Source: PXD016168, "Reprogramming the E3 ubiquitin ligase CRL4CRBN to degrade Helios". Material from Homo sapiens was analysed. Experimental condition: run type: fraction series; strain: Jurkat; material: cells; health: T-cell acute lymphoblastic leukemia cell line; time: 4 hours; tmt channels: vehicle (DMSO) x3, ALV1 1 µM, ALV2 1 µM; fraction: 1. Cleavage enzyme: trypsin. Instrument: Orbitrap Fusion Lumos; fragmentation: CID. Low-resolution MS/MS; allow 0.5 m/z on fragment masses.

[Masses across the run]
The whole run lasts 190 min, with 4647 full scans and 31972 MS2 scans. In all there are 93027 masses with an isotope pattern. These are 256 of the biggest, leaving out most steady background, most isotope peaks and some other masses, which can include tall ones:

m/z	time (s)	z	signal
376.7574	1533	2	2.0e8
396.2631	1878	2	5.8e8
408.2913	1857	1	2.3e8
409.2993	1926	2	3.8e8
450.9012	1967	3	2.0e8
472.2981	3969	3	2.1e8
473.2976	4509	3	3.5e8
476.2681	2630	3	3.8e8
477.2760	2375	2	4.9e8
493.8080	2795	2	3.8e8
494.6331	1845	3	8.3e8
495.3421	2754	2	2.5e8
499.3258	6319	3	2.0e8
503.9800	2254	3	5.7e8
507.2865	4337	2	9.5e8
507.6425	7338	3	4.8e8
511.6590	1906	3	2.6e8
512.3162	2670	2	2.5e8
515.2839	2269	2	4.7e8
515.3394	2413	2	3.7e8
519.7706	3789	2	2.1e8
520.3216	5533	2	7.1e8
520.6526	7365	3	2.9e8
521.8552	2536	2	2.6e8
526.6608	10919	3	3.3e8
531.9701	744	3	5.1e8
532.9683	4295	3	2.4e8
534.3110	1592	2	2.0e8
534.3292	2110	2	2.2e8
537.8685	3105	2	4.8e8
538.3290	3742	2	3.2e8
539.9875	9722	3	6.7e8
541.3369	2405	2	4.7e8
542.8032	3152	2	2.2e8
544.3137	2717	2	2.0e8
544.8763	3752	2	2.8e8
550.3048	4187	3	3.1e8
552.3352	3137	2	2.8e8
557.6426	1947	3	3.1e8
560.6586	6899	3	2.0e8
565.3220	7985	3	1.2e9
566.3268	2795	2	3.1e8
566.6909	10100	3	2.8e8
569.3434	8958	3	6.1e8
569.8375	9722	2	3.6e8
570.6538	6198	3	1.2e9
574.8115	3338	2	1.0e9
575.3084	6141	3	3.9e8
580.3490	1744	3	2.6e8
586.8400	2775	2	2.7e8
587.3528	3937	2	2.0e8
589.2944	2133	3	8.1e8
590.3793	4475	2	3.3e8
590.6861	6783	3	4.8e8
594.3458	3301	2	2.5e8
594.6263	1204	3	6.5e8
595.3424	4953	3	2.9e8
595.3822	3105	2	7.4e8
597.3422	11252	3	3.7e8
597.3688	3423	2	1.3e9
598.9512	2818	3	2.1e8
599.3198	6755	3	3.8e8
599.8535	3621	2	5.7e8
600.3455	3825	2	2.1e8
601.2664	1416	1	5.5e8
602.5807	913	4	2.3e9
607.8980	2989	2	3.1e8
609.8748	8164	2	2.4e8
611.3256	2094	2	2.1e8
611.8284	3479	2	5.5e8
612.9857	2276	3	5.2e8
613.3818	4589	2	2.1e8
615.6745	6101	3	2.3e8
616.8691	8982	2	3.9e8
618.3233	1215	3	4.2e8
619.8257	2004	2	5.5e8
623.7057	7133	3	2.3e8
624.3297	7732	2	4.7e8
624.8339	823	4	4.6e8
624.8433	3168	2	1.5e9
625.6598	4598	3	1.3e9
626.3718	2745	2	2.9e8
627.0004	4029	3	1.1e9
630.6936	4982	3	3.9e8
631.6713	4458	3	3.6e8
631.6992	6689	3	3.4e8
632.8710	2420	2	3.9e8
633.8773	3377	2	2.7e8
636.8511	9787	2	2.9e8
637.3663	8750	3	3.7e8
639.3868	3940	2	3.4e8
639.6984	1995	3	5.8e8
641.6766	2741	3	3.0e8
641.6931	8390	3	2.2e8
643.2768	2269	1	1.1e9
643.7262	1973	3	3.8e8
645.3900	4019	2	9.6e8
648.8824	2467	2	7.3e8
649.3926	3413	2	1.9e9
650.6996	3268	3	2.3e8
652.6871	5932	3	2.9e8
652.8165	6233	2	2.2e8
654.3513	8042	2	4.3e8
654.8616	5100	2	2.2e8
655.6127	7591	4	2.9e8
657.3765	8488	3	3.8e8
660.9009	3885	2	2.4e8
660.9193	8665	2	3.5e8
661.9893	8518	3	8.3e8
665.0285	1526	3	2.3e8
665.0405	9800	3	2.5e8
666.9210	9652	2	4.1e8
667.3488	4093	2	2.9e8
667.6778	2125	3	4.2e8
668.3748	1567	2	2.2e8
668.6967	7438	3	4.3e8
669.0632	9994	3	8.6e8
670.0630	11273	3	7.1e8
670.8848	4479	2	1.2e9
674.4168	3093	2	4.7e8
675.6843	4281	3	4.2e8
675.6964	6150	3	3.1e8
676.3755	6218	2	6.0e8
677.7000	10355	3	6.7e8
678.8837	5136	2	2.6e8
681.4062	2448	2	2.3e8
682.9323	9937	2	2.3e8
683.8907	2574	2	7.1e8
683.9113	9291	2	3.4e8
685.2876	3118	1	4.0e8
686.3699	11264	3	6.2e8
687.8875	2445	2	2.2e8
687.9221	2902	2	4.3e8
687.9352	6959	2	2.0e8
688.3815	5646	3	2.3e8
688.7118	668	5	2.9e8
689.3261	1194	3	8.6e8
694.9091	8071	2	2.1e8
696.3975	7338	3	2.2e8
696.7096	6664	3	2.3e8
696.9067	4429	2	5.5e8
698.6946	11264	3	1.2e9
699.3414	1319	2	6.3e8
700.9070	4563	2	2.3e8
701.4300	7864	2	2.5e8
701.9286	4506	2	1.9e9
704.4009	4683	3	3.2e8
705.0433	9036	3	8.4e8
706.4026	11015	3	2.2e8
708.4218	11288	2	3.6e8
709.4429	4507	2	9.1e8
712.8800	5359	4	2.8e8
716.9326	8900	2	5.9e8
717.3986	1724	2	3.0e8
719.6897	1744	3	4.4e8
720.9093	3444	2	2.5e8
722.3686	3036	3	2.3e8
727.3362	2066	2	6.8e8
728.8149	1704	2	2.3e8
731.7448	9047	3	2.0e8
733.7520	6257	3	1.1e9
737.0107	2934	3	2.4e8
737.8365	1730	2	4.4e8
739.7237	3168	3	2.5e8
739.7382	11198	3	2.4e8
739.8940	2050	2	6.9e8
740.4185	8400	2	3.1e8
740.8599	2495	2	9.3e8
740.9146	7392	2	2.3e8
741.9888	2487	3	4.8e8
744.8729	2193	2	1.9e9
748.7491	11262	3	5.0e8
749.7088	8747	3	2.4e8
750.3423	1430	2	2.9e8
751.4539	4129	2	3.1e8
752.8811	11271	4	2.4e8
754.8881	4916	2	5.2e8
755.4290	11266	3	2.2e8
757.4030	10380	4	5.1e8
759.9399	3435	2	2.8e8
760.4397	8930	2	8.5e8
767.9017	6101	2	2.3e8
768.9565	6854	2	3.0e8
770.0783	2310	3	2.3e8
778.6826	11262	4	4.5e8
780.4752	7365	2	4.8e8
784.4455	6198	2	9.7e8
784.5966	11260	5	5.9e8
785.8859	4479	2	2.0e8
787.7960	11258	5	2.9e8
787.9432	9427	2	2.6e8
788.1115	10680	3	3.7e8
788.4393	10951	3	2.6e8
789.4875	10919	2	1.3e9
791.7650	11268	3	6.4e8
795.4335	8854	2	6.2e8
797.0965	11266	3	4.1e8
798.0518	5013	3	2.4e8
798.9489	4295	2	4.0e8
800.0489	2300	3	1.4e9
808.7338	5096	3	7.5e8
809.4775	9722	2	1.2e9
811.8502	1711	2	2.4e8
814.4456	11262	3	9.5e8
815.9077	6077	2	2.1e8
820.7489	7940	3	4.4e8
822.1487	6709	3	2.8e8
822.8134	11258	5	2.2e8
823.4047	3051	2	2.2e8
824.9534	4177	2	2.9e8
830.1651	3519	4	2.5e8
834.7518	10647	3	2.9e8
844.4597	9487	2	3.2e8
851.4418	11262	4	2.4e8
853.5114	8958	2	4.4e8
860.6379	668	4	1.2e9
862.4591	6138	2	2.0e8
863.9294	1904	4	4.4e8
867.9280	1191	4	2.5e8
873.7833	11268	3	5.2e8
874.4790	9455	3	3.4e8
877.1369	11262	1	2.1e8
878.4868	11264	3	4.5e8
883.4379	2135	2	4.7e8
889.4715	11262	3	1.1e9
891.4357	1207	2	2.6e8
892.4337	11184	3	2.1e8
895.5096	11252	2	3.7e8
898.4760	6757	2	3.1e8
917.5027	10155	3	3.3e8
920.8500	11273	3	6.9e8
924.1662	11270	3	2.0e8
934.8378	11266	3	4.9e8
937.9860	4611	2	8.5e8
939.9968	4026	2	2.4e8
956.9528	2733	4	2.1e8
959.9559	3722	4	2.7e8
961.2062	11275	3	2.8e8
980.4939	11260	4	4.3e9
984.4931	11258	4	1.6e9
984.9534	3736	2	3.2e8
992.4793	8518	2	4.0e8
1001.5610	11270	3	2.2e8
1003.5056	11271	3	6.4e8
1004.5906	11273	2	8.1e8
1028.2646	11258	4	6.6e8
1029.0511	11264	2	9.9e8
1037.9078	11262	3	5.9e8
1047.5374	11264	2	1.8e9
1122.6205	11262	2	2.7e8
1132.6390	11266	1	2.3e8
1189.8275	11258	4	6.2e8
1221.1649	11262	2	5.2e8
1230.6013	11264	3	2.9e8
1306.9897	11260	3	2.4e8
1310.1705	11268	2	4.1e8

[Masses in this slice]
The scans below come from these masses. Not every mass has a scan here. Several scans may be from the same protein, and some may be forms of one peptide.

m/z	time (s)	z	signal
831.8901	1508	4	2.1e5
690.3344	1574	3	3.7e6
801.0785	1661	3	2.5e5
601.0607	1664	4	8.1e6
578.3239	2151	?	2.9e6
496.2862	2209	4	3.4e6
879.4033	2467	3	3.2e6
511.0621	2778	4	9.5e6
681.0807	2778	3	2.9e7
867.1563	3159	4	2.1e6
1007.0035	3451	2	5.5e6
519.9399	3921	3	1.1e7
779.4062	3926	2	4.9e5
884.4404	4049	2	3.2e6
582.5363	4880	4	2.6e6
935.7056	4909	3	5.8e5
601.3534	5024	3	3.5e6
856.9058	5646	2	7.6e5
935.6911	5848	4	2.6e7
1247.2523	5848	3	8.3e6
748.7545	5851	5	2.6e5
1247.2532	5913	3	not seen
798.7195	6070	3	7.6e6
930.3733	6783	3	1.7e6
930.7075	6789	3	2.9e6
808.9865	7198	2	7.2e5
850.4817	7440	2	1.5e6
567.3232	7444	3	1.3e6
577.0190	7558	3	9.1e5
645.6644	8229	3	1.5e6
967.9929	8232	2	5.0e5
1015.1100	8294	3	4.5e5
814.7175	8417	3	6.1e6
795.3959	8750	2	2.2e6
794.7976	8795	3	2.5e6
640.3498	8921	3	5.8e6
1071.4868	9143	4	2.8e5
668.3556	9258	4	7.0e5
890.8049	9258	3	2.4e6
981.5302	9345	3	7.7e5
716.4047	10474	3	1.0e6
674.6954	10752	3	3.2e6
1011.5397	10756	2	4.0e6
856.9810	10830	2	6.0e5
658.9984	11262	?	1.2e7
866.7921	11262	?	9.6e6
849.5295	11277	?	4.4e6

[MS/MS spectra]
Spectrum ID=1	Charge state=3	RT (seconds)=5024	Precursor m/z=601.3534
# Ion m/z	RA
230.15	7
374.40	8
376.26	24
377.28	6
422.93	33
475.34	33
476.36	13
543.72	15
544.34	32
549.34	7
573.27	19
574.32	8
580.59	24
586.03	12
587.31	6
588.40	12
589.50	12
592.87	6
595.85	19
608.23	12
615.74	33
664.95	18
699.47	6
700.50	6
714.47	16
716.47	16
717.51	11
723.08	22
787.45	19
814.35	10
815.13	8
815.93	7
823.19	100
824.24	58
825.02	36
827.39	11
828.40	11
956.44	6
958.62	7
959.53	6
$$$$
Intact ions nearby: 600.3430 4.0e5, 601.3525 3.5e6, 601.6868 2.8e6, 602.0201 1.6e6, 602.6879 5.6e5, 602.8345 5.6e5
Peptide call: [+229.1629]-EVDRDIEQIVK[+229.1629]
Est. probability: 0.99
Ions assigned: {"376.26": "y1", "475.34": "y2", "588.40": "y3", "716.47": "y4", "958.62": "y6", "615.74": "y8^2+", "573.27": "b3", "422.93": "b5^2+", "543.72": "b7^2+", "608.23": "b8^2+", "699.47": "y4-NH3", "377.28": "y1 M+1", "476.36": "y2 M+1", "574.32": "b3 M+1"}

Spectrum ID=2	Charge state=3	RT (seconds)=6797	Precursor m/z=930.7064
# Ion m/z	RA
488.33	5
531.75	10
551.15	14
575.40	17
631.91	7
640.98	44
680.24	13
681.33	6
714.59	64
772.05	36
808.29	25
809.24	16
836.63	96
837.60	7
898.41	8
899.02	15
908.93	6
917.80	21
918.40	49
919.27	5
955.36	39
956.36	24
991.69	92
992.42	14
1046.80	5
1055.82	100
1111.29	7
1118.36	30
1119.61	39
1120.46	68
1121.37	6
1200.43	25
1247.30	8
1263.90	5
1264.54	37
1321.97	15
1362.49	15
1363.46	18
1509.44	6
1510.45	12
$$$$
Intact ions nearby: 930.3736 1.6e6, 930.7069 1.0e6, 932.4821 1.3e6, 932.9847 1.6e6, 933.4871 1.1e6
Peptide call: [+229.1629]-EREDESSSMFDEYFQEC[+57.0215]QDE with an M+1 precursor
Est. probability: 0.85
Close rivals: [+229.1629]-EREDESSSMFDEYFQ[+0.9840]EC[+57.0215]QDE (prob. 0.10)
The 1 Da shift has two readings: isotope or deamidation.
Ions assigned (top candidate): {"551.15": "y4", "680.24": "y5", "808.29": "y6", "955.36": "y7", "1118.36": "y8", "1362.49": "y10", "1509.44": "y11", "488.33": "b6^2+", "531.75": "b7^2+", "575.40": "b8^2+", "640.98": "b9^2+", "714.59": "b10^2+", "772.05": "b11^2+", "836.63": "b12^2+", "917.80": "b13^2+", "991.69": "b14^2+", "1055.82": "b15^2+", "1120.46": "b16^2+", "1200.43": "b17^2+", "1263.90": "b18^2+", "1321.97": "b19^2+", "899.02": "y14-H2O^2+", "908.93": "b13-H2O^2+", "681.33": "y5 M+1", "809.24": "y6 M+1", "956.36": "y7 M+1"}

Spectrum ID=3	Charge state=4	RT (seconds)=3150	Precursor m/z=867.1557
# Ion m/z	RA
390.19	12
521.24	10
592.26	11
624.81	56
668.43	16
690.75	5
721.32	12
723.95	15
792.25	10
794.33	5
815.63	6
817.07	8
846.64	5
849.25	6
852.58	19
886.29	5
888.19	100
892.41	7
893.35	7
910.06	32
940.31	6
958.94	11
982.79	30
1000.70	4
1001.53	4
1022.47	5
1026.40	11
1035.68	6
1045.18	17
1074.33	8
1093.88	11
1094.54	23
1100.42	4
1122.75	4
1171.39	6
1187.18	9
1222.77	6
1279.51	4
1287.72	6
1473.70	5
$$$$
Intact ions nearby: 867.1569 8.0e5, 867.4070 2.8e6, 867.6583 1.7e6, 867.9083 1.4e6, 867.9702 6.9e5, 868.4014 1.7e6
Peptide call: [+229.1629]-GQEEQPTHQAPAEAAPESVGEAETAEAMGSAR
Est. probability: 0.90
Ions assigned: {"390.19": "y4", "521.24": "y5", "592.26": "y6", "721.32": "y7", "792.25": "y8", "1022.47": "y10", "1279.51": "y13", "846.64": "y17^2+", "668.43": "b10^2+", "852.58": "b14^2+", "888.19": "b15^2+", "1093.88": "b19^2+", "1122.75": "b20^2+", "1187.18": "b21^2+", "1222.77": "b22^2+", "1035.68": "b18-H2O^2+"}

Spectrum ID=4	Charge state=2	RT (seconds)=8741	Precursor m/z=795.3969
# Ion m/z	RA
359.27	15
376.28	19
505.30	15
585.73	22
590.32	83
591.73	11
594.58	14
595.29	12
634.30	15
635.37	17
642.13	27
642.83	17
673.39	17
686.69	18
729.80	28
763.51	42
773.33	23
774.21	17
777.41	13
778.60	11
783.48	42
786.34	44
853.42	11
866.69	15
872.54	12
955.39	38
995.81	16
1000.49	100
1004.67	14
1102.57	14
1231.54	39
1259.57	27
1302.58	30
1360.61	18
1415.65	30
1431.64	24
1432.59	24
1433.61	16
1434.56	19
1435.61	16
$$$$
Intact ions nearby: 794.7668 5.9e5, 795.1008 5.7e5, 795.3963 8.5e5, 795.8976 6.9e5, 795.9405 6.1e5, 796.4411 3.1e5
Peptide call: [+229.1629]-TGSDFSMFEALR
Est. probability: 0.99
Ions assigned: {"359.27": "y3", "635.37": "y5", "853.42": "y7", "1000.49": "y8", "1259.57": "y11", "590.32": "b4", "955.39": "b7", "1102.57": "b8", "1231.54": "b9", "1302.58": "b10", "1415.65": "b11", "786.34": "precursor-H2O^2+"}

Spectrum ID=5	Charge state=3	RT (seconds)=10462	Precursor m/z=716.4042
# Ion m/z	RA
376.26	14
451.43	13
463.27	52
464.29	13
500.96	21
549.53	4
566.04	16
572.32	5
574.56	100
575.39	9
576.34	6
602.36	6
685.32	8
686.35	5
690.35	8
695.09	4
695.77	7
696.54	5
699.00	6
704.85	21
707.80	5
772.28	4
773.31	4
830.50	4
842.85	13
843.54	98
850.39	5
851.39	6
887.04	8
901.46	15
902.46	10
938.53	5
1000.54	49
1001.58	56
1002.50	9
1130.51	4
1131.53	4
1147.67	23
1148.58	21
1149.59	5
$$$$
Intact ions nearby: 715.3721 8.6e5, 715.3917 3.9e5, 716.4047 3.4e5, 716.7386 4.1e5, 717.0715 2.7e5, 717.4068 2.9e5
Peptide call: [+229.1629]-QMLLDAVPLSC[+57.0215]NISK[+229.1629]
Est. probability: 0.99
Ions assigned: {"376.26": "y1", "463.27": "y2", "690.35": "y4", "850.39": "y5", "1147.67": "y8", "574.56": "y8^2+", "602.36": "b3", "830.50": "b5", "901.46": "b6", "451.43": "b6^2+", "1000.54": "b7", "500.96": "b7^2+", "549.53": "b8^2+", "842.85": "b13^2+", "464.29": "y2 M+1", "902.46": "b6 M+1"}

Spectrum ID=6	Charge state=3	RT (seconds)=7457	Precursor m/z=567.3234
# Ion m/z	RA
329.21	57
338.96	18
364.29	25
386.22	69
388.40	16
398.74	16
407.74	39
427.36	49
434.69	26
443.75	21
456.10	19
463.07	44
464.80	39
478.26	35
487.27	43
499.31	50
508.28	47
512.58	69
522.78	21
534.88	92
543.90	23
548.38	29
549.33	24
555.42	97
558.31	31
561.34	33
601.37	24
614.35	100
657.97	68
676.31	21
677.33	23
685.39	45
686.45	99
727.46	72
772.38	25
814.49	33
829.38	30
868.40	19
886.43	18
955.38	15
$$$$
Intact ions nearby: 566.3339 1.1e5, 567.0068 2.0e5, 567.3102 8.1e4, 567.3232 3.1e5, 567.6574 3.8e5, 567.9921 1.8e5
Peptide call: [+229.1629]-IISALSGGSADLGGPR
Est. probability: 0.99
Ions assigned: {"329.21": "y3", "386.22": "y4", "499.31": "y5", "614.35": "y6", "685.39": "y7", "772.38": "y8", "829.38": "y9", "886.43": "y10", "443.75": "y10^2+", "487.27": "y11^2+", "727.46": "b5", "364.29": "b5^2+", "814.49": "b6", "464.80": "b8^2+", "508.28": "b9^2+", "601.37": "b11^2+", "657.97": "b12^2+", "686.45": "b13^2+", "868.40": "y10-H2O", "434.69": "y10-H2O^2+", "677.33": "b13-H2O^2+", "534.88": "b10-H2O^2+ or y12-H2O^2+", "543.90": "y12^2+ or b10^2+", "561.34": "precursor-H2O^3+"}

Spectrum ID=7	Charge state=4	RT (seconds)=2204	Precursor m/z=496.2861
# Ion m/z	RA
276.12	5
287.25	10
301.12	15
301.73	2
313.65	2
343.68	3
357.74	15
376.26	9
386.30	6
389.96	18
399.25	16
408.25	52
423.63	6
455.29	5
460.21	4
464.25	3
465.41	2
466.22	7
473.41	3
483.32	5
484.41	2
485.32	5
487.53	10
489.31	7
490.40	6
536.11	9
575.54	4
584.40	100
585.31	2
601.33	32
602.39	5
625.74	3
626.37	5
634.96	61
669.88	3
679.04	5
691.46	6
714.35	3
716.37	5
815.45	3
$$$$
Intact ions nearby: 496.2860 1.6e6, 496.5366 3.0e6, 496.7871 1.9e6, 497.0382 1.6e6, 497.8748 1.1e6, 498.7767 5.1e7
Peptide call: [+229.1629]-FSHITPSTQQHLK[+229.1629]
Est. probability: 0.99
Ions assigned: {"376.26": "y1", "489.31": "y2", "626.37": "y3", "584.40": "y8^2+", "389.96": "y8^3+", "634.96": "y9^2+", "691.46": "y10^2+", "464.25": "b2", "601.33": "b3", "301.12": "b3^2+", "714.35": "b4", "815.45": "b5", "408.25": "b5^2+", "679.04": "b10^2+", "399.25": "b5-H2O^2+", "357.74": "b4^2+ or y7^3+", "536.11": "y7^2+ or y12^3+", "602.39": "b3 M+1"}

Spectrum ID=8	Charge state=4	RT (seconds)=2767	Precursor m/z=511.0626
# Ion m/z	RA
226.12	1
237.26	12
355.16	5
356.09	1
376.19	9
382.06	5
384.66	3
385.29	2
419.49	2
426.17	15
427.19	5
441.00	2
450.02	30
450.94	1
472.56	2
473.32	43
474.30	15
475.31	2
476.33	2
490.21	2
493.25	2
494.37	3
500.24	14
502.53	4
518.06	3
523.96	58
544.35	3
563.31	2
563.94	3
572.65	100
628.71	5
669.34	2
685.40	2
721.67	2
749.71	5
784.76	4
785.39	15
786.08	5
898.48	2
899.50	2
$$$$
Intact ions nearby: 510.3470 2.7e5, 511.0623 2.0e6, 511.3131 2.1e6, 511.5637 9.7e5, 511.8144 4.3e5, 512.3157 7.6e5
Peptide call: [+229.1629]-ELQSVK[+229.1629]PQEAPK[+229.1629]
Est. probability: 0.99
Ions assigned: {"376.19": "y1", "473.32": "y2", "237.26": "y2^2+", "544.35": "y3", "898.48": "y6", "450.02": "y6^2+", "628.71": "y7^2+", "523.96": "y10^3+", "572.65": "b6^2+", "749.71": "b9^2+", "785.39": "y10^2+ or b10^2+", "474.30": "y2 M+1"}

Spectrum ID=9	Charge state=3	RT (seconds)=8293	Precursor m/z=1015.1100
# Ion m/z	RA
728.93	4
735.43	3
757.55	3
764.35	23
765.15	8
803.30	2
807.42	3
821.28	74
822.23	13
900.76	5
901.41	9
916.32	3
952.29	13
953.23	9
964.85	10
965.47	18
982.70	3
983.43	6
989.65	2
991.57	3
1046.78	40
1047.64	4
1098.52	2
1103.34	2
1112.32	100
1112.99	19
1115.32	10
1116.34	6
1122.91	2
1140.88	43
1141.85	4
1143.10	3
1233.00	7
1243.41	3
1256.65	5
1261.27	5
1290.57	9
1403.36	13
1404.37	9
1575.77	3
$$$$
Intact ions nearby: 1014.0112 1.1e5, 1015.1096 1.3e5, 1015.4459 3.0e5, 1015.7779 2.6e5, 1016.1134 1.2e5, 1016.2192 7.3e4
Peptide call: [+229.1629]-ENQVVELHYDAIC[+57.0215]QYMGPSDTDDD
Est. probability: 0.90
Ions assigned: {"821.28": "y8", "952.29": "y9", "1115.32": "y10", "1243.41": "y11", "1403.36": "y12", "1122.91": "y19^2+", "728.93": "b10^2+", "901.41": "b13^2+", "964.85": "b14^2+", "1046.78": "b15^2+", "1112.32": "b16^2+", "1140.88": "b17^2+", "1290.57": "b20^2+", "803.30": "y8-H2O", "764.35": "b11^2+ or y7", "822.23": "y8 M+1", "953.23": "y9 M+1", "1116.34": "y10 M+1", "1404.37": "y12 M+1"}

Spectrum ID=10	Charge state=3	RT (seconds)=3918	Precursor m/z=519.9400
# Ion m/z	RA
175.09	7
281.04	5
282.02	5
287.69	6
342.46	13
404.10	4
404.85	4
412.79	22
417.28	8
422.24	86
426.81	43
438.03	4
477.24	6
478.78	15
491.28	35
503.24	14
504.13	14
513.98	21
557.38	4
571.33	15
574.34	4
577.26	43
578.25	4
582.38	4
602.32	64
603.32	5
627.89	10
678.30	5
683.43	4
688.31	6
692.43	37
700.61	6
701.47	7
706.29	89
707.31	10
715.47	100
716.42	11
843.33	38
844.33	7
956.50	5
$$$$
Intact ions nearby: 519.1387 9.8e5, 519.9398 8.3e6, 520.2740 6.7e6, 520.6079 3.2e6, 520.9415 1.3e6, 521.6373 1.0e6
Peptide call: [+229.1629]-SWVLHEC[+57.0215]LER
Est. probability: 0.99
Ions assigned: {"175.09": "y1", "417.28": "y3", "577.26": "y4", "706.29": "y5", "843.33": "y6", "422.24": "y6^2+", "956.50": "y7", "478.78": "y7^2+", "503.24": "b2", "602.32": "b3", "715.47": "b4", "426.81": "b5^2+", "491.28": "b6^2+", "571.33": "b7^2+", "627.89": "b8^2+", "692.43": "b9^2+", "688.31": "y5-H2O", "683.43": "b9-H2O^2+", "574.34": "a3", "513.98": "precursor-H2O^3+", "578.25": "y4 M+1", "603.32": "b3 M+1", "707.31": "y5 M+1", "716.42": "b4 M+1", "844.33": "y6 M+1"}

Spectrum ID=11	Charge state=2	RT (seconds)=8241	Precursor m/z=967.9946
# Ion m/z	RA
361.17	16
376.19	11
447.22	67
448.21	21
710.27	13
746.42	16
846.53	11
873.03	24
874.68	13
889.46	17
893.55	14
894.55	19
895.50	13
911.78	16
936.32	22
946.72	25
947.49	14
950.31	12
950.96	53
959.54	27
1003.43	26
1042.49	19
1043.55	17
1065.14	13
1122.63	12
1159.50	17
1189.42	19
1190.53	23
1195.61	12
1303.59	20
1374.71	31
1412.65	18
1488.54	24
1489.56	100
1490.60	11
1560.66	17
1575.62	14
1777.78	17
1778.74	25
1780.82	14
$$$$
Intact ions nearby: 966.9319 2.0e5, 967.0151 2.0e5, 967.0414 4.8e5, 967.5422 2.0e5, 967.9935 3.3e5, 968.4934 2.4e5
Peptide call: [+229.1629]-MYGC[+57.0215]TEAFLADAK[+229.1629]
Est. probability: 0.90
Ions assigned: {"376.19": "y1", "447.22": "y2", "746.42": "y5", "893.55": "y6", "361.17": "b1", "1042.49": "b7", "1189.42": "b8", "1488.54": "b11", "448.21": "y2 M+1"}

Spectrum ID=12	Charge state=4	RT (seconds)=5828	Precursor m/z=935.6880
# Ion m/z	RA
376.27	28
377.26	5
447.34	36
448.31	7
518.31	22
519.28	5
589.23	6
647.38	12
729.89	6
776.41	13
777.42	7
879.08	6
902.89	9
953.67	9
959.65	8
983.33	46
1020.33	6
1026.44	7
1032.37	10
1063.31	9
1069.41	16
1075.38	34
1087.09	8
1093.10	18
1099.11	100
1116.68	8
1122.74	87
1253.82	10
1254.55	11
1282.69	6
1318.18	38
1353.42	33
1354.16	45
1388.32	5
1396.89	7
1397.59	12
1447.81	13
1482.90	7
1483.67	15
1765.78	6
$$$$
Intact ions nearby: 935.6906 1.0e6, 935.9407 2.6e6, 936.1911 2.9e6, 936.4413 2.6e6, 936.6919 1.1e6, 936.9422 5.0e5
Peptide call: [+42.0106]-AGVEEVAASGSHLNGDLDPDDREEGAASTAEEAAK[+229.1629]
Est. probability: 0.90
Ions assigned: {"376.27": "y1", "447.34": "y2", "518.31": "y3", "647.38": "y4", "776.41": "y5", "589.23": "y10^2+", "1253.82": "b24^2+", "1353.42": "b27^2+", "1396.89": "b28^2+", "1482.90": "b30^2+", "377.26": "y1 M+1", "448.31": "y2 M+1", "519.28": "y3 M+1", "777.42": "y5 M+1"}

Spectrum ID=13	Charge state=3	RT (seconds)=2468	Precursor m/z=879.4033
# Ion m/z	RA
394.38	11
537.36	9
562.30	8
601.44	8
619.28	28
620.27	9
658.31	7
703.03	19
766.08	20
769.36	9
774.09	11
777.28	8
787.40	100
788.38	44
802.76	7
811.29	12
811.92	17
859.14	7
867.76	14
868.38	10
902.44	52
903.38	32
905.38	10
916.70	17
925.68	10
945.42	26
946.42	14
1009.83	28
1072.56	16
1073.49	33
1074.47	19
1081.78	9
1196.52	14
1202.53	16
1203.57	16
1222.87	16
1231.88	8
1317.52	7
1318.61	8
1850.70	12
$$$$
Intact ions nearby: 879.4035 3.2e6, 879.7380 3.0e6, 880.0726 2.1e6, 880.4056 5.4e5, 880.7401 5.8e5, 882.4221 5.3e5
Peptide call: [+229.1629]-VEAEESAGAEDSC[+57.0215]GLDPAGSQTAR
Est. probability: 0.90
Ions assigned: {"562.30": "y5", "619.28": "y6", "902.44": "y9", "1072.56": "y11", "658.31": "b4", "945.42": "b7", "1073.49": "b9", "1202.53": "b10", "1317.52": "b11", "703.03": "b12^2+", "811.29": "b14^2+", "867.76": "b15^2+", "1009.83": "b18^2+", "1081.78": "b20^2+", "1196.52": "b22^2+", "1231.88": "b23^2+", "601.44": "y6-H2O", "859.14": "b15-H2O^2+", "394.38": "y8^2+ or b5^2+", "769.36": "b5-H2O or y8-H2O", "774.09": "b13-H2O^2+ or y15-NH3^2+", "787.40": "y8 or b5", "925.68": "y19^2+ or b16^2+", "620.27": "y6 M+1", "903.38": "y9 M+1", "946.42": "b7 M+1", "1074.47": "b9 M+1"}

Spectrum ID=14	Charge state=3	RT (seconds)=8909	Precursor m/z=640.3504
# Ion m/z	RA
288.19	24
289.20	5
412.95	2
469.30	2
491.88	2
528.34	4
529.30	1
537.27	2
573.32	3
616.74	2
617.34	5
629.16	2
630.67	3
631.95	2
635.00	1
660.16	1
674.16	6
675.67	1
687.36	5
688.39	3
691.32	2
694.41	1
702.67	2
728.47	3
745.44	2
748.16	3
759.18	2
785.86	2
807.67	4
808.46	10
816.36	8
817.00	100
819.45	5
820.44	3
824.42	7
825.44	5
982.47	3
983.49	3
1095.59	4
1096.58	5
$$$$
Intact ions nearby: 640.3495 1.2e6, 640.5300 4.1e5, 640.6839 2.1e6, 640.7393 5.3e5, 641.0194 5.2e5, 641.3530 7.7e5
Peptide call: [+229.1629]-NALYQYLHNGLDLR
Est. probability: 0.99
Ions assigned: {"288.19": "y2", "573.32": "y5", "687.36": "y6", "824.42": "y7", "412.95": "y7^2+", "528.34": "b3", "691.32": "b4", "819.45": "b5", "982.47": "b6", "1095.59": "b7", "759.18": "b11^2+", "816.36": "b12^2+", "529.30": "b3 M+1", "688.39": "y6 M+1", "820.44": "b5 M+1"}

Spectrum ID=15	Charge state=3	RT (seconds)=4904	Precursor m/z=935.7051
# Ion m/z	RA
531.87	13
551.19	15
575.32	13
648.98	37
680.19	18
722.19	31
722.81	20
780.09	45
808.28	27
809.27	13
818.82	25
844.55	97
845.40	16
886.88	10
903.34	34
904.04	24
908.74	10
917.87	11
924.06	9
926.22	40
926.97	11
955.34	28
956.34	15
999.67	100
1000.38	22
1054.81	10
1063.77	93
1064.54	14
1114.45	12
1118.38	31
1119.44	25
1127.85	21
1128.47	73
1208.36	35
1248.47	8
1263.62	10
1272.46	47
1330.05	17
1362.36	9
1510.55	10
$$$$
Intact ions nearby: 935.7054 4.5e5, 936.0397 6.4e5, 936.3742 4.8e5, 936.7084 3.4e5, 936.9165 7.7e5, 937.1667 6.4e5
Peptide call: [+229.1629]-EREDESSSM[+15.9949]FDEYFQEC[+57.0215]QDE
Est. probability: 0.99
Ions assigned: {"551.19": "y4", "680.19": "y5", "808.28": "y6", "955.34": "y7", "1118.38": "y8", "1362.36": "y10", "531.87": "b7^2+", "575.32": "b8^2+", "648.98": "b9^2+", "722.19": "b10^2+", "780.09": "b11^2+", "844.55": "b12^2+", "926.22": "b13^2+", "999.67": "b14^2+", "1063.77": "b15^2+", "1127.85": "b16^2+", "1208.36": "b17^2+", "1272.46": "b18^2+", "809.27": "y6 M+1", "956.34": "y7 M+1", "1119.44": "y8 M+1"}

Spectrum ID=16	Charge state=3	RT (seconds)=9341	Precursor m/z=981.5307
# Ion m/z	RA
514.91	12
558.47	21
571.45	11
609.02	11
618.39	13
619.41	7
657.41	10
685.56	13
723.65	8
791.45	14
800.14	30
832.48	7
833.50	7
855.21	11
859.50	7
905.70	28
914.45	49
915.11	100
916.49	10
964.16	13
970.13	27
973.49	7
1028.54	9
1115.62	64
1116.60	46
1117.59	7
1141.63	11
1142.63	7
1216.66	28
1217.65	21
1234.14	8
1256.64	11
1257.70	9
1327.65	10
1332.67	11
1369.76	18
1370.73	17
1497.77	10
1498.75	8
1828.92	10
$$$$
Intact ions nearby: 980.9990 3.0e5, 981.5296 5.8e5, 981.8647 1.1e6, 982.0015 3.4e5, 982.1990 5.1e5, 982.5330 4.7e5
Peptide call: [+229.1629]-VQEEAEILDIQTQTPLNDQATK[+229.1629]
Est. probability: 0.90
Ions assigned: {"791.45": "y5", "1115.62": "y8", "1216.66": "y9", "609.02": "y9^2+", "723.65": "y11^2+", "1028.54": "b7", "514.91": "b7^2+", "1141.63": "b8", "571.45": "b8^2+", "1256.64": "b9", "1369.76": "b10", "685.56": "b10^2+", "1497.77": "b11", "800.14": "b12^2+", "914.45": "b14^2+", "1327.65": "y10-NH3", "855.21": "b13-H2O^2+", "905.70": "b14-H2O^2+", "558.47": "y8^2+ or a3", "1116.60": "y8 M+1", "1142.63": "b8 M+1", "1217.65": "y9 M+1", "1257.70": "b9 M+1", "1370.73": "b10 M+1", "1498.75": "b11 M+1"}

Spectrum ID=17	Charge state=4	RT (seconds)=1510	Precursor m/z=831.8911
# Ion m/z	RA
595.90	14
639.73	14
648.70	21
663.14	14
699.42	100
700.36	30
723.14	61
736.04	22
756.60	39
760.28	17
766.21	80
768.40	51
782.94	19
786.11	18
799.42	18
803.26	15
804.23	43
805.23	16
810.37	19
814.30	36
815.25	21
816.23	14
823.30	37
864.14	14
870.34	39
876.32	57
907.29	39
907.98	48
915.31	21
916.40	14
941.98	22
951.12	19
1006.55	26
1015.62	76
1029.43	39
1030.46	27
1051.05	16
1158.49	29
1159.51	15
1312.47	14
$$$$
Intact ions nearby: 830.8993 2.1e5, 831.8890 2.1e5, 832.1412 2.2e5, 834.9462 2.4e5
Peptide call: [+229.1629]-K[+229.1629]DEETEESEYDSEHENSEPVTNIR
Est. probability: 0.99
Ions assigned: {"699.42": "y6", "915.31": "y8", "1029.43": "y9", "1158.49": "y10", "756.60": "y13^2+", "1312.47": "y22^2+", "595.90": "b6^2+", "768.40": "b9^2+", "907.29": "b11^2+", "1015.62": "b13^2+", "723.14": "b14^3+", "766.21": "b15^3+", "804.23": "b16^3+", "876.32": "b18^3+", "1051.05": "b23^3+", "810.37": "y7-H2O", "941.98": "b12-H2O^2+", "1006.55": "b13-H2O^2+", "814.30": "y14^2+ or b3-NH3", "951.12": "b12^2+ or y16-H2O^2+", "700.36": "y6 M+1", "916.40": "y8 M+1", "1030.46": "y9 M+1", "1159.51": "y10 M+1"}

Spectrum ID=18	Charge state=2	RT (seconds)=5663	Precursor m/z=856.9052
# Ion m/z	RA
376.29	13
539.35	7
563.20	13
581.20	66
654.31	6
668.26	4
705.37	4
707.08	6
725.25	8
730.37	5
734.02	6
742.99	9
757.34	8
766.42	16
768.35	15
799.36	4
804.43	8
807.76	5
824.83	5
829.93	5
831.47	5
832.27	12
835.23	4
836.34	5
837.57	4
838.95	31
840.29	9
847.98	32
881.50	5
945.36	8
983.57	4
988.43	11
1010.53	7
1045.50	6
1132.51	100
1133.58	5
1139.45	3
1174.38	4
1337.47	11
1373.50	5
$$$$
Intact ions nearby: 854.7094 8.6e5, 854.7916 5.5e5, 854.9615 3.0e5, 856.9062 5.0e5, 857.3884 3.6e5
Peptide call: [+229.1629]-LC[+57.0215]NLEEGSPGSGTY
Est. probability: 0.90
Ions assigned: {"581.20": "y6", "668.26": "y7", "725.25": "y8", "730.37": "b4", "988.43": "b6", "1045.50": "b7", "1132.51": "b8", "1373.50": "b11", "563.20": "y6-H2O", "836.34": "y9-H2O", "831.47": "a5", "847.98": "precursor-H2O^2+", "1133.58": "b8 M+1"}

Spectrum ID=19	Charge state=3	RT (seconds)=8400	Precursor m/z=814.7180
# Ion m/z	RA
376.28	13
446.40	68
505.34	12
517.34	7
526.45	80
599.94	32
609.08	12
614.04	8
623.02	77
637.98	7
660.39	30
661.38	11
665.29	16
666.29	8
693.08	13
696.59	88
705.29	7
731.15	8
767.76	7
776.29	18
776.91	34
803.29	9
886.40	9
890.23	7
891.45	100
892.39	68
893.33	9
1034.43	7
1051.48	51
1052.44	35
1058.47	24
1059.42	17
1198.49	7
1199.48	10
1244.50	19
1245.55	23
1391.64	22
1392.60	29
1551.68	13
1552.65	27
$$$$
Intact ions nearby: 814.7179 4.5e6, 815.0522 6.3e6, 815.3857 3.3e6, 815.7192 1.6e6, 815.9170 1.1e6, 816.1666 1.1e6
Peptide call: [+229.1629]-LTSEPEGDWFC[+57.0215]PEC[+57.0215]EK[+229.1629]
Est. probability: 0.99
Ions assigned: {"376.28": "y1", "505.34": "y2", "665.29": "y3", "891.45": "y5", "446.40": "y5^2+", "1051.48": "y6", "526.45": "y6^2+", "1198.49": "y7", "599.94": "y7^2+", "693.08": "y8^2+", "660.39": "b4", "886.40": "b6", "1058.47": "b8", "1244.50": "b9", "623.02": "b9^2+", "1391.64": "b10", "696.59": "b10^2+", "1551.68": "b11", "517.34": "y6-H2O^2+", "614.04": "b9-H2O^2+", "776.29": "b11^2+ or y4-H2O", "661.38": "b4 M+1", "666.29": "y3 M+1", "892.39": "y5 M+1", "1052.44": "y6 M+1", "1059.42": "b8 M+1"}

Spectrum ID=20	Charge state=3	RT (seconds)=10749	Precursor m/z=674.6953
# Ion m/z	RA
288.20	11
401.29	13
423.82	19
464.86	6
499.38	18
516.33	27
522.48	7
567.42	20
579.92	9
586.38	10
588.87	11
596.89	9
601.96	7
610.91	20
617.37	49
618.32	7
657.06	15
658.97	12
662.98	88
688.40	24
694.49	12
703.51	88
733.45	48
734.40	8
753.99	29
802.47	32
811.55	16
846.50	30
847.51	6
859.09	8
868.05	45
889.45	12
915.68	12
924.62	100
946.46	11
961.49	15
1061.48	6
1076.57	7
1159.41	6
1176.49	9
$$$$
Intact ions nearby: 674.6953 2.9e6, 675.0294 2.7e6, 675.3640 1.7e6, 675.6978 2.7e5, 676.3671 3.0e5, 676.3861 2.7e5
Peptide call: [+229.1629]-IGVSFIDDGSNATDLLR
Est. probability: 0.99
Ions assigned: {"288.20": "y2", "401.29": "y3", "516.33": "y4", "617.37": "y5", "688.40": "y6", "802.47": "y7", "889.45": "y8", "946.46": "y9", "1061.48": "y10", "1176.49": "y11", "588.87": "y11^2+", "499.38": "b3", "586.38": "b4", "733.45": "b5", "846.50": "b6", "423.82": "b6^2+", "961.49": "b7", "1076.57": "b8", "567.42": "b9^2+", "610.91": "b10^2+", "703.51": "b12^2+", "753.99": "b13^2+", "811.55": "b14^2+", "868.05": "b15^2+", "924.62": "b16^2+", "464.86": "y9-H2O^2+", "522.48": "y10-H2O^2+", "579.92": "y11-H2O^2+", "601.96": "b10-H2O^2+", "658.97": "b11-H2O^2+", "694.49": "b12-H2O^2+", "859.09": "b15-H2O^2+", "915.68": "b16-H2O^2+", "618.32": "y5 M+1", "734.40": "b5 M+1", "847.51": "b6 M+1"}

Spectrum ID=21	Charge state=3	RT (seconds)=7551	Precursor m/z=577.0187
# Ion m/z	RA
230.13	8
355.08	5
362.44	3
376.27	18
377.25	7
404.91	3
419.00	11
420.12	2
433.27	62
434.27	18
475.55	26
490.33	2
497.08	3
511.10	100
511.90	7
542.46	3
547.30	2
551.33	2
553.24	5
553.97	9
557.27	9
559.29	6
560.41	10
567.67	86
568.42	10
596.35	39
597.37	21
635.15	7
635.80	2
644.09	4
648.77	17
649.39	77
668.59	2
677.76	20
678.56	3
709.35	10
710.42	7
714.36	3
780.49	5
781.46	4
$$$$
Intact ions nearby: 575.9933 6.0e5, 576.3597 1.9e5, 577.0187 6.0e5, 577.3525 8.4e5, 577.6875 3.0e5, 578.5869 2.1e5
Peptide call: [+229.1629]-DHQLLLAIYGK[+229.1629]
Est. probability: 0.99
Ions assigned: {"376.27": "y1", "433.27": "y2", "596.35": "y3", "709.35": "y4", "780.49": "y5", "560.41": "y8^2+", "419.00": "b5^2+", "475.55": "b6^2+", "511.10": "b7^2+", "567.67": "b8^2+", "648.77": "b9^2+", "677.76": "b10^2+", "377.25": "y1 M+1", "434.27": "y2 M+1"}

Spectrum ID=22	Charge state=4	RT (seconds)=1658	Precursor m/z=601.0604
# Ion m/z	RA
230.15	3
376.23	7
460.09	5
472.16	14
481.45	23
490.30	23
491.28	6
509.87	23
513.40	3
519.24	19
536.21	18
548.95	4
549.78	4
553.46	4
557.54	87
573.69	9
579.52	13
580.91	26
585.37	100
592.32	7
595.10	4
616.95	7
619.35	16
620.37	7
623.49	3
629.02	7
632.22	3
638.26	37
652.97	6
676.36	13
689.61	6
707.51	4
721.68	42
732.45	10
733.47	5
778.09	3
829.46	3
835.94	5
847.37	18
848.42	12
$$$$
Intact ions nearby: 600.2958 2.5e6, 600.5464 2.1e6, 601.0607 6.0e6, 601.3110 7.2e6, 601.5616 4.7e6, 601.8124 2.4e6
Peptide call: [+229.1629]-VANDRDQEM[+15.9949]HIDLENK[+229.1629]
Est. probability: 0.99
Ions assigned: {"376.23": "y1", "490.30": "y2", "619.35": "y3", "732.45": "y4", "847.37": "y5", "579.52": "b8^2+", "652.97": "b9^2+", "721.68": "b10^2+", "778.09": "b11^2+", "519.24": "b11^3+", "557.54": "b12^3+", "638.26": "b14^3+", "829.46": "y5-H2O", "491.28": "y2 M+1", "620.37": "y3 M+1", "733.47": "y4 M+1", "848.42": "y5 M+1"}

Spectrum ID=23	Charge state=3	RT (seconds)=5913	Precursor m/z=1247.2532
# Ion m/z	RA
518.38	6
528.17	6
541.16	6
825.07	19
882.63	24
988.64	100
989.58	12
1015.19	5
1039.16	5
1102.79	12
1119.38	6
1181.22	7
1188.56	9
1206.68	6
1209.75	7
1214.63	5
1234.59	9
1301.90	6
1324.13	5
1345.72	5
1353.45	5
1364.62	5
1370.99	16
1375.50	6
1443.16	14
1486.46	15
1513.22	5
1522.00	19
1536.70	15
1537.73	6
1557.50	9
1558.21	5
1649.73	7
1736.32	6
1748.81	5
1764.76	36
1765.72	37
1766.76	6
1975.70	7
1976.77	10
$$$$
Peptide call: [+42.0106]-AGVEEVAASGSHLNGDLDPDDREEGAASTAEEAAK[+229.1629]
Est. probability: 0.90
Ions assigned: {"1234.59": "y11", "988.64": "y17^2+", "1102.79": "y19^2+", "1188.56": "y21^2+", "1370.99": "y24^2+", "1443.16": "y26^2+", "1486.46": "y27^2+", "1522.00": "y28^2+", "1557.50": "y29^2+", "1209.75": "y34^3+", "528.17": "b5", "1364.62": "b14", "1536.70": "b16", "1649.73": "b17", "1764.76": "b18", "1976.77": "b20", "1345.72": "y12-H2O", "1119.38": "b12-H2O", "882.63": "y15^2+ or b18^2+", "1537.73": "b16 M+1", "1765.72": "b18 M+1"}

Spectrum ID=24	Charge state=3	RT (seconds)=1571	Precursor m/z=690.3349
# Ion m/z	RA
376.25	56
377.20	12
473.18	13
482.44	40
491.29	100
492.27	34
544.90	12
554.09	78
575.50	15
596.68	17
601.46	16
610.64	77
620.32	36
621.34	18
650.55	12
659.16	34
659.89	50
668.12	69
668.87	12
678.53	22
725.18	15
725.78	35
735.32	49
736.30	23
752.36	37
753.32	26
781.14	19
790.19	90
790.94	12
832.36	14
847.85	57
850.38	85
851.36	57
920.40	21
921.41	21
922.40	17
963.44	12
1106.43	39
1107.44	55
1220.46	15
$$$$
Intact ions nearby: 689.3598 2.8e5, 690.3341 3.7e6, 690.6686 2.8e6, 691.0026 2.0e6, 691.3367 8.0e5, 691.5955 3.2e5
Peptide call: ILEDHGSPAGEIDDEDK[+229.1629]
Est. probability: 0.99
Ions assigned: {"376.25": "y1", "491.29": "y2", "620.32": "y3", "735.32": "y4", "850.38": "y5", "963.44": "y6", "482.44": "y6^2+", "575.50": "y8^2+", "1220.46": "y9", "659.16": "y10^2+", "752.36": "b7", "920.40": "b9", "1106.43": "b11", "554.09": "b11^2+", "668.12": "b13^2+", "725.78": "b14^2+", "790.19": "b15^2+", "847.85": "b16^2+", "832.36": "y5-H2O", "790.94": "y13-H2O^2+", "544.90": "b11-H2O^2+", "601.46": "b12-H2O^2+", "473.18": "y2-H2O or y6-H2O^2+", "610.64": "y9^2+ or b12^2+", "377.20": "y1 M+1", "492.27": "y2 M+1", "621.34": "y3 M+1", "736.30": "y4 M+1", "851.36": "y5 M+1"}

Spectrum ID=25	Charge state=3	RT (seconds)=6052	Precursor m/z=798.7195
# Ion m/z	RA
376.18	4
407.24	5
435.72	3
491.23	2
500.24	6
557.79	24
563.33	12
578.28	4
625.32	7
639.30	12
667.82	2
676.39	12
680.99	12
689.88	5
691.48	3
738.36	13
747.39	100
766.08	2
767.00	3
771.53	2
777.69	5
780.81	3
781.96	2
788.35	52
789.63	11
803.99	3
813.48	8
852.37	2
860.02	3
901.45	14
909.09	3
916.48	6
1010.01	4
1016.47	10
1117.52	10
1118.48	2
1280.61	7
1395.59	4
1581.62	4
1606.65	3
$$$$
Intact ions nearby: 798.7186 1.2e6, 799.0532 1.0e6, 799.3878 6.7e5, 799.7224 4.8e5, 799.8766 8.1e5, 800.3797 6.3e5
Peptide call: [+229.1629]-GFEIHGEDYTDIPLSDSNR
Est. probability: 0.99
Ions assigned: {"376.18": "y3", "491.23": "y4", "578.28": "y5", "691.48": "y6", "788.35": "y7", "901.45": "y8", "1016.47": "y9", "1117.52": "y10", "1280.61": "y11", "1395.59": "y12", "1581.62": "y14", "860.02": "y15^2+", "916.48": "y16^2+", "563.33": "b3", "676.39": "b4", "813.48": "b5", "407.24": "b5^2+", "435.72": "b6^2+", "557.79": "b8^2+", "639.30": "b9^2+", "747.39": "b11^2+", "1606.65": "b12", "803.99": "b12^2+", "909.09": "b14^2+", "1010.01": "b16^2+", "680.99": "b10-H2O^2+", "738.36": "b11-H2O^2+", "1118.48": "y10 M+1"}

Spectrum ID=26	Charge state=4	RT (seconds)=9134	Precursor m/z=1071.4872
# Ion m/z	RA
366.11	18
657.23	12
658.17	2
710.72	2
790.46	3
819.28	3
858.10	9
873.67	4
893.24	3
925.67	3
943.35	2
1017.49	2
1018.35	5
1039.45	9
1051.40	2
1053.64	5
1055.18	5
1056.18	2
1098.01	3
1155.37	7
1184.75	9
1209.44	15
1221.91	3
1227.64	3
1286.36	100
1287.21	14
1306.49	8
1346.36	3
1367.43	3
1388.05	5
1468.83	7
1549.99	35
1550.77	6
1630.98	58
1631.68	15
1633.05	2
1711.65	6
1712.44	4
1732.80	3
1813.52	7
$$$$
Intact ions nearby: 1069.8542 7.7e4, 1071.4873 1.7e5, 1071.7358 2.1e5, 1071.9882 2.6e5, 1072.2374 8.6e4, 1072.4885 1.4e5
Peptide call: no confident match

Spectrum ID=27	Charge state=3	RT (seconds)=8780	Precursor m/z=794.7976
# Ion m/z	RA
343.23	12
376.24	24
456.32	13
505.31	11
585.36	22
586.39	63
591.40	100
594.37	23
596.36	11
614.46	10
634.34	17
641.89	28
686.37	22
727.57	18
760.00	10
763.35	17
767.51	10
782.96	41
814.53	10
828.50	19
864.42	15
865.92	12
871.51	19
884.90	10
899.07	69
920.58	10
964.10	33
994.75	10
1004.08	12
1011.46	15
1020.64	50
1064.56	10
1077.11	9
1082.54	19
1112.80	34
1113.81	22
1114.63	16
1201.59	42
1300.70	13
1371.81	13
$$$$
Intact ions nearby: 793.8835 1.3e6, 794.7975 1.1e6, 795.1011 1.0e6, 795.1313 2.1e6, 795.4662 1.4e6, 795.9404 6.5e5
Compared with scan 6, the neutral mass is about 682.42 Da heavier. Recurring here: scan 6's b6 and b13^2+. Shifted by that mass, divided by the ion's charge: that scan's y11^2+ to 828.50 (y15^2+ here).
Peptide call: [+229.1629]-IISALSGGSADLGGPRDPLK[+229.1629]
Est. probability: 0.99
Ions assigned: {"376.24": "y1", "586.39": "y3", "591.40": "y9^2+", "828.50": "y15^2+", "884.90": "y16^2+", "920.58": "y17^2+", "964.10": "y18^2+", "1020.64": "y19^2+", "343.23": "b1", "456.32": "b2", "614.46": "b4", "814.53": "b6", "871.51": "b7", "1201.59": "b11", "1371.81": "b13", "686.37": "b13^2+", "763.35": "b15^2+", "899.07": "b17^2+", "1004.08": "b19^2+", "596.36": "b4-H2O", "1011.46": "y7 or y19-H2O^2+"}

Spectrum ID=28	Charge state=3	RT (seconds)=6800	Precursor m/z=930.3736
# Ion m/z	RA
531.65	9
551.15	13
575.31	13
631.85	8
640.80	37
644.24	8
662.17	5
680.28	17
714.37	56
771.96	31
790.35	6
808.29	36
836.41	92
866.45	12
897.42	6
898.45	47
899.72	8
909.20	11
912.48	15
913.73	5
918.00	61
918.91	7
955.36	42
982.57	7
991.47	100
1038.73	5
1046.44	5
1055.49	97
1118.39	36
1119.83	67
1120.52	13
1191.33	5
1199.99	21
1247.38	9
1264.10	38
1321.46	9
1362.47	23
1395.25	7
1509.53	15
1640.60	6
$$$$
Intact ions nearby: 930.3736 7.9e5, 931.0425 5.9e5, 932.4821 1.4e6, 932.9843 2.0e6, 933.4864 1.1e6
Against scan 15, this peptide measures about 15.99 Da lighter. The peaks in common include that scan's b7^2+, b8^2+, y4, y5, y6, y7, y8 and y10. Shifted by that mass, divided by the ion's charge: scan 15's b9^2+ to 640.80, b10^2+ to 714.37, b11^2+ to 771.96, b12^2+ to 836.41, b13^2+ to 918.00.
Peptide call: [+229.1629]-EREDESSSMFDEYFQEC[+57.0215]QDE
Est. probability: 0.99
Ions assigned: {"551.15": "y4", "680.28": "y5", "808.29": "y6", "955.36": "y7", "1118.39": "y8", "1247.38": "y9", "1362.47": "y10", "1509.53": "y11", "1640.60": "y12", "644.24": "b3", "531.65": "b7^2+", "575.31": "b8^2+", "640.80": "b9^2+", "714.37": "b10^2+", "771.96": "b11^2+", "836.41": "b12^2+", "918.00": "b13^2+", "991.47": "b14^2+", "1055.49": "b15^2+", "1119.83": "b16^2+", "1199.99": "b17^2+", "1264.10": "b18^2+", "1321.46": "b19^2+", "662.17": "y5-H2O", "790.35": "y6-H2O", "631.85": "b9-H2O^2+", "982.57": "b14-H2O^2+", "1046.44": "b15-H2O^2+", "909.20": "b13-H2O^2+ or b13-NH3^2+"}

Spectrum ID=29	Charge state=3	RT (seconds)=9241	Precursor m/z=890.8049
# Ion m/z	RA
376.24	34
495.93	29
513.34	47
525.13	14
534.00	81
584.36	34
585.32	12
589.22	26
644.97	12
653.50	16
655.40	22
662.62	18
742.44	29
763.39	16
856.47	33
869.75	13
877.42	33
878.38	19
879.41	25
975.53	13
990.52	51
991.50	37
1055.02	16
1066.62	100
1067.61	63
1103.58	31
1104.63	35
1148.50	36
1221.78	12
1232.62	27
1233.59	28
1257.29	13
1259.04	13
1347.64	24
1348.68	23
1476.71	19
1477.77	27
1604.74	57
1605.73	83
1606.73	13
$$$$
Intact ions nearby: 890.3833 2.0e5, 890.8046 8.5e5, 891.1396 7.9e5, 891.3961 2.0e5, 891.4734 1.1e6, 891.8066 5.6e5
Peptide call: [+229.1629]-PC[+57.0215]YLNILEDEQPLNSAAHK[+229.1629]
Est. probability: 0.99
Ions assigned: {"376.24": "y1", "513.34": "y2", "584.36": "y3", "655.40": "y4", "742.44": "y5", "856.47": "y6", "1066.62": "y8", "534.00": "y8^2+", "662.62": "y10^2+", "763.39": "b4", "877.42": "b5", "990.52": "b6", "495.93": "b6^2+", "1103.58": "b7", "1232.62": "b8", "1347.64": "b9", "1476.71": "b10", "1604.74": "b11", "1148.50": "b18^2+", "653.50": "y10-H2O^2+", "585.32": "y3 M+1", "878.38": "b5 M+1", "991.50": "b6 M+1", "1067.61": "y8 M+1", "1348.68": "b9 M+1"}

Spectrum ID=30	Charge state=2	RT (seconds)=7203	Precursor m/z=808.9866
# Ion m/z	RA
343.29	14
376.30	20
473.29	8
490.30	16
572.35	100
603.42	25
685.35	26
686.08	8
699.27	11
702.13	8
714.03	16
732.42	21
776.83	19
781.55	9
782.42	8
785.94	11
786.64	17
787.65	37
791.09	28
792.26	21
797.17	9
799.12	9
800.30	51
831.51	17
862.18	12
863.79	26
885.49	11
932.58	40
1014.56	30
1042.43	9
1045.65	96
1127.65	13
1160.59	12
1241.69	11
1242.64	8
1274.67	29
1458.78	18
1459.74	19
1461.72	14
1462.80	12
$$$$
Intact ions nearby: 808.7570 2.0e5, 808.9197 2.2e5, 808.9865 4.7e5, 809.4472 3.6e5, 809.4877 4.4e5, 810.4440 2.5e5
Peptide call: [+229.1629]-INDITVEINK[+229.1629]
Est. probability: 0.99
Ions assigned: {"376.30": "y1", "490.30": "y2", "603.42": "y3", "732.42": "y4", "831.51": "y5", "932.58": "y6", "1045.65": "y7", "1160.59": "y8", "1274.67": "y9", "343.29": "b1", "572.35": "b3", "685.35": "b4", "885.49": "b6", "1014.56": "b7", "1127.65": "b8", "1241.69": "b9", "473.29": "y2-NH3", "800.30": "precursor-H2O^2+", "1242.64": "b9 M+1"}

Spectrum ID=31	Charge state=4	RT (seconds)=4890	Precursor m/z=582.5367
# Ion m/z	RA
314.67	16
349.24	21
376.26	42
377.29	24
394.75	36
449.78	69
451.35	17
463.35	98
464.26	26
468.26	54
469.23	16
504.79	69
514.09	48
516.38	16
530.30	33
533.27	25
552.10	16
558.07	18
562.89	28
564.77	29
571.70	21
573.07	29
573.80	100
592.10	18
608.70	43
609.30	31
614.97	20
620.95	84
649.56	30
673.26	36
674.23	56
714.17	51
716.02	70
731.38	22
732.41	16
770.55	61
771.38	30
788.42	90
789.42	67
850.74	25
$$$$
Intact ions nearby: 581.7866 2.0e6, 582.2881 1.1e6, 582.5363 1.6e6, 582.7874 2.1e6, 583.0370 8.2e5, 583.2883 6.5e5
Peptide call: [+229.1629]-THC[+57.0215]C[+57.0215]LEDAWHGGSSLLVR
Est. probability: 0.99
Ions assigned: {"674.23": "y6", "731.38": "y7", "788.42": "y8", "463.35": "y9^2+", "592.10": "y11^2+", "649.56": "y12^2+", "714.17": "y13^2+", "850.74": "y15^2+", "620.95": "y16^3+", "468.26": "b2", "314.67": "b3^2+", "451.35": "b5^2+", "608.70": "b8^2+", "533.27": "b11^3+", "552.10": "b12^3+", "394.75": "b4^2+ or y8^2+", "514.09": "y14^3+ or b10^3+", "770.55": "y14^2+ or b10^2+", "469.23": "b2 M+1"}

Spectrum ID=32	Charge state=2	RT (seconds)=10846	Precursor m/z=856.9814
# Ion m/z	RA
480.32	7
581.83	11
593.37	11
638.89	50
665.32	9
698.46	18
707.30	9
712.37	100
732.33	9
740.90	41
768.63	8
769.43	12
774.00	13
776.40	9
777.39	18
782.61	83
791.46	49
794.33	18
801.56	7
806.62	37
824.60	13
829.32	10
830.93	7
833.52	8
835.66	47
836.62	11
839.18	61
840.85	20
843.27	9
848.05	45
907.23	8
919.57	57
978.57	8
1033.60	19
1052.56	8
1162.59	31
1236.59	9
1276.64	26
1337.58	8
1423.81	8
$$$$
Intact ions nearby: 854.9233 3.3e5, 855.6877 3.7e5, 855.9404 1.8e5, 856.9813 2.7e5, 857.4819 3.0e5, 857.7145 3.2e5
Peptide call: [+229.1629]-HLLNVINENFGTL
Est. probability: 0.99
Ions assigned: {"794.33": "y7", "480.32": "b2", "593.37": "b3", "707.30": "b4", "806.62": "b5", "919.57": "b6", "1033.60": "b7", "1162.59": "b8", "581.83": "b8^2+", "1276.64": "b9", "638.89": "b9^2+", "1423.81": "b10", "712.37": "b10^2+", "740.90": "b11^2+", "791.46": "b12^2+", "776.40": "y7-H2O", "777.39": "y7-NH3", "848.05": "precursor-H2O^2+"}

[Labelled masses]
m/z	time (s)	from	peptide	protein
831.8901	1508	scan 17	[+229.1629]-K[+229.1629]DEETEESEYDSEHENSEPVTNIR	PCM1
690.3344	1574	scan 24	ILEDHGSPAGEIDDEDK[+229.1629]	PCM1
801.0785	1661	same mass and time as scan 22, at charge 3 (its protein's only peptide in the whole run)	[+229.1629]-VANDRDQEM[+15.9949]HIDLENK[+229.1629]	CWC22 (rests on one peptide)
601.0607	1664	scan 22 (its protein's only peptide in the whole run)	[+229.1629]-VANDRDQEM[+15.9949]HIDLENK[+229.1629]	CWC22 (rests on one peptide)
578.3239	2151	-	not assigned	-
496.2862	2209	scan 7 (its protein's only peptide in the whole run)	[+229.1629]-FSHITPSTQQHLK[+229.1629]	TMBIM6 (rests on one peptide)
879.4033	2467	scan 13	[+229.1629]-VEAEESAGAEDSC[+57.0215]GLDPAGSQTAR	APOBR
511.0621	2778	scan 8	[+229.1629]-ELQSVK[+229.1629]PQEAPK[+229.1629]	GPKOW
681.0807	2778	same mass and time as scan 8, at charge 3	[+229.1629]-ELQSVK[+229.1629]PQEAPK[+229.1629]	GPKOW
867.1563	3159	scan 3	[+229.1629]-GQEEQPTHQAPAEAAPESVGEAETAEAMGSAR	APOBR
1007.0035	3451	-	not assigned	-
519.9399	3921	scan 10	[+229.1629]-SWVLHEC[+57.0215]LER	NBAS
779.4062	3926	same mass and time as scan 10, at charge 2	[+229.1629]-SWVLHEC[+57.0215]LER	NBAS
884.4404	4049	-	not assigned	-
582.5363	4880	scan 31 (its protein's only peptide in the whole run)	[+229.1629]-THC[+57.0215]C[+57.0215]LEDAWHGGSSLLVR	ENGASE (rests on one peptide)
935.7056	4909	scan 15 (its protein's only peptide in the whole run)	[+229.1629]-EREDESSSM[+15.9949]FDEYFQEC[+57.0215]QDE	GPN3 (rests on one peptide)
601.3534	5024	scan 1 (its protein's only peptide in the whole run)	[+229.1629]-EVDRDIEQIVK[+229.1629]	LYSMD3 (rests on one peptide)
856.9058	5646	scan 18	[+229.1629]-LC[+57.0215]NLEEGSPGSGTY	EXOSC1
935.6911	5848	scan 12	[+42.0106]-AGVEEVAASGSHLNGDLDPDDREEGAASTAEEAAK[+229.1629]	METAP2
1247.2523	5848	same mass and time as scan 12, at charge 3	[+42.0106]-AGVEEVAASGSHLNGDLDPDDREEGAASTAEEAAK[+229.1629]	METAP2
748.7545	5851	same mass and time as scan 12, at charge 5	[+42.0106]-AGVEEVAASGSHLNGDLDPDDREEGAASTAEEAAK[+229.1629]	METAP2
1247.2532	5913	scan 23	[+42.0106]-AGVEEVAASGSHLNGDLDPDDREEGAASTAEEAAK[+229.1629]	METAP2
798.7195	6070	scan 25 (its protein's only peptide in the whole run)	[+229.1629]-GFEIHGEDYTDIPLSDSNR	RNF6 (rests on one peptide)
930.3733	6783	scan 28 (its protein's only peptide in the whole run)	[+229.1629]-EREDESSSMFDEYFQEC[+57.0215]QDE	GPN3 (rests on one peptide)
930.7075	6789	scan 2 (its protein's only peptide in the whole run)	[+229.1629]-EREDESSSMFDEYFQEC[+57.0215]QDE with an M+1 precursor	GPN3 (rests on one peptide)
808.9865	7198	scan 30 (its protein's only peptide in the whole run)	[+229.1629]-INDITVEINK[+229.1629]	ESCO1 (rests on one peptide)
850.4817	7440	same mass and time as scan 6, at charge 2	[+229.1629]-IISALSGGSADLGGPR	NBAS
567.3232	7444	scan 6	[+229.1629]-IISALSGGSADLGGPR	NBAS
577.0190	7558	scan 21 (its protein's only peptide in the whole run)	[+229.1629]-DHQLLLAIYGK[+229.1629]	TARS3 (rests on one peptide)
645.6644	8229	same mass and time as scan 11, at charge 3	[+229.1629]-MYGC[+57.0215]TEAFLADAK[+229.1629]	ZMYND8 (or a close relative)
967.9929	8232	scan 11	[+229.1629]-MYGC[+57.0215]TEAFLADAK[+229.1629]	ZMYND8 (or a close relative)
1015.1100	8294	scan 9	[+229.1629]-ENQVVELHYDAIC[+57.0215]QYMGPSDTDDD	GPKOW
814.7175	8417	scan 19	[+229.1629]-LTSEPEGDWFC[+57.0215]PEC[+57.0215]EK[+229.1629]	ZMYND8 (or a close relative)
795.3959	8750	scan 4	[+229.1629]-TGSDFSMFEALR	PCM1
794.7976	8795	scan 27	[+229.1629]-IISALSGGSADLGGPRDPLK[+229.1629]	NBAS
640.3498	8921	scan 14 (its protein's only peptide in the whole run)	[+229.1629]-NALYQYLHNGLDLR	IP6K1 (rests on one peptide)
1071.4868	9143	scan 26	not assigned	-
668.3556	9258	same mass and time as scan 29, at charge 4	[+229.1629]-PC[+57.0215]YLNILEDEQPLNSAAHK[+229.1629]	PCM1
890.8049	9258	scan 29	[+229.1629]-PC[+57.0215]YLNILEDEQPLNSAAHK[+229.1629]	PCM1
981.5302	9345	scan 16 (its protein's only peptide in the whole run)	[+229.1629]-VQEEAEILDIQTQTPLNDQATK[+229.1629]	AKAP5 (rests on one peptide)
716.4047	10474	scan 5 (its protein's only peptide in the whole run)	[+229.1629]-QMLLDAVPLSC[+57.0215]NISK[+229.1629]	CLIP4 (rests on one peptide)
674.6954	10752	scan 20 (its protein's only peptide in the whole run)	[+229.1629]-IGVSFIDDGSNATDLLR	RBM45 (rests on one peptide)
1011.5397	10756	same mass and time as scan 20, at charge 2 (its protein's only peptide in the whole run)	[+229.1629]-IGVSFIDDGSNATDLLR	RBM45 (rests on one peptide)
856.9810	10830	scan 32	[+229.1629]-HLLNVINENFGTL	METAP2
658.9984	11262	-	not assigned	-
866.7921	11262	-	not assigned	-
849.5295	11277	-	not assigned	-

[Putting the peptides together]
- Scans 3 and 13: 2 peptides of Apolipoprotein B receptor (APOBR, Q0VD83). These scans cover residues 841-864 and 945-976 of its 1097 residues.
- Scans 4, 17, 24 and 29: 4 peptides of Pericentriolar material 1 protein (PCM1, Q15154). These scans cover residues 526-549, 1371-1382, 1724-1740 and 1871-1889 of its 2024 residues.
- Scans 6, 10 and 27: 3 peptides of NBAS subunit of NRZ tethering complex (NBAS, A2RRP1). These scans cover residues 582-591 and 2044-2063 of its 2371 residues.
- Scans 8 and 9: 2 peptides of G-patch domain and KOW motifs-containing protein (GPKOW, Q92917). These scans cover residues 56-67 and 453-476 of its 476 residues.
- Scans 11 and 19: 2 peptides of Isoform 5 of MYND-type zinc finger-containing chromatin reader ZMYND8 (ZMYND8, Q9ULU4-5). These scans cover residues 112-127 and 201-213 of its 1181 residues. Each could also come from a close relative.
- Scans 12, 23 and 32: 2 peptides of Methionine aminopeptidase 2 (METAP2, P50579). These scans cover residues 2-36 and 401-413 of its 478 residues.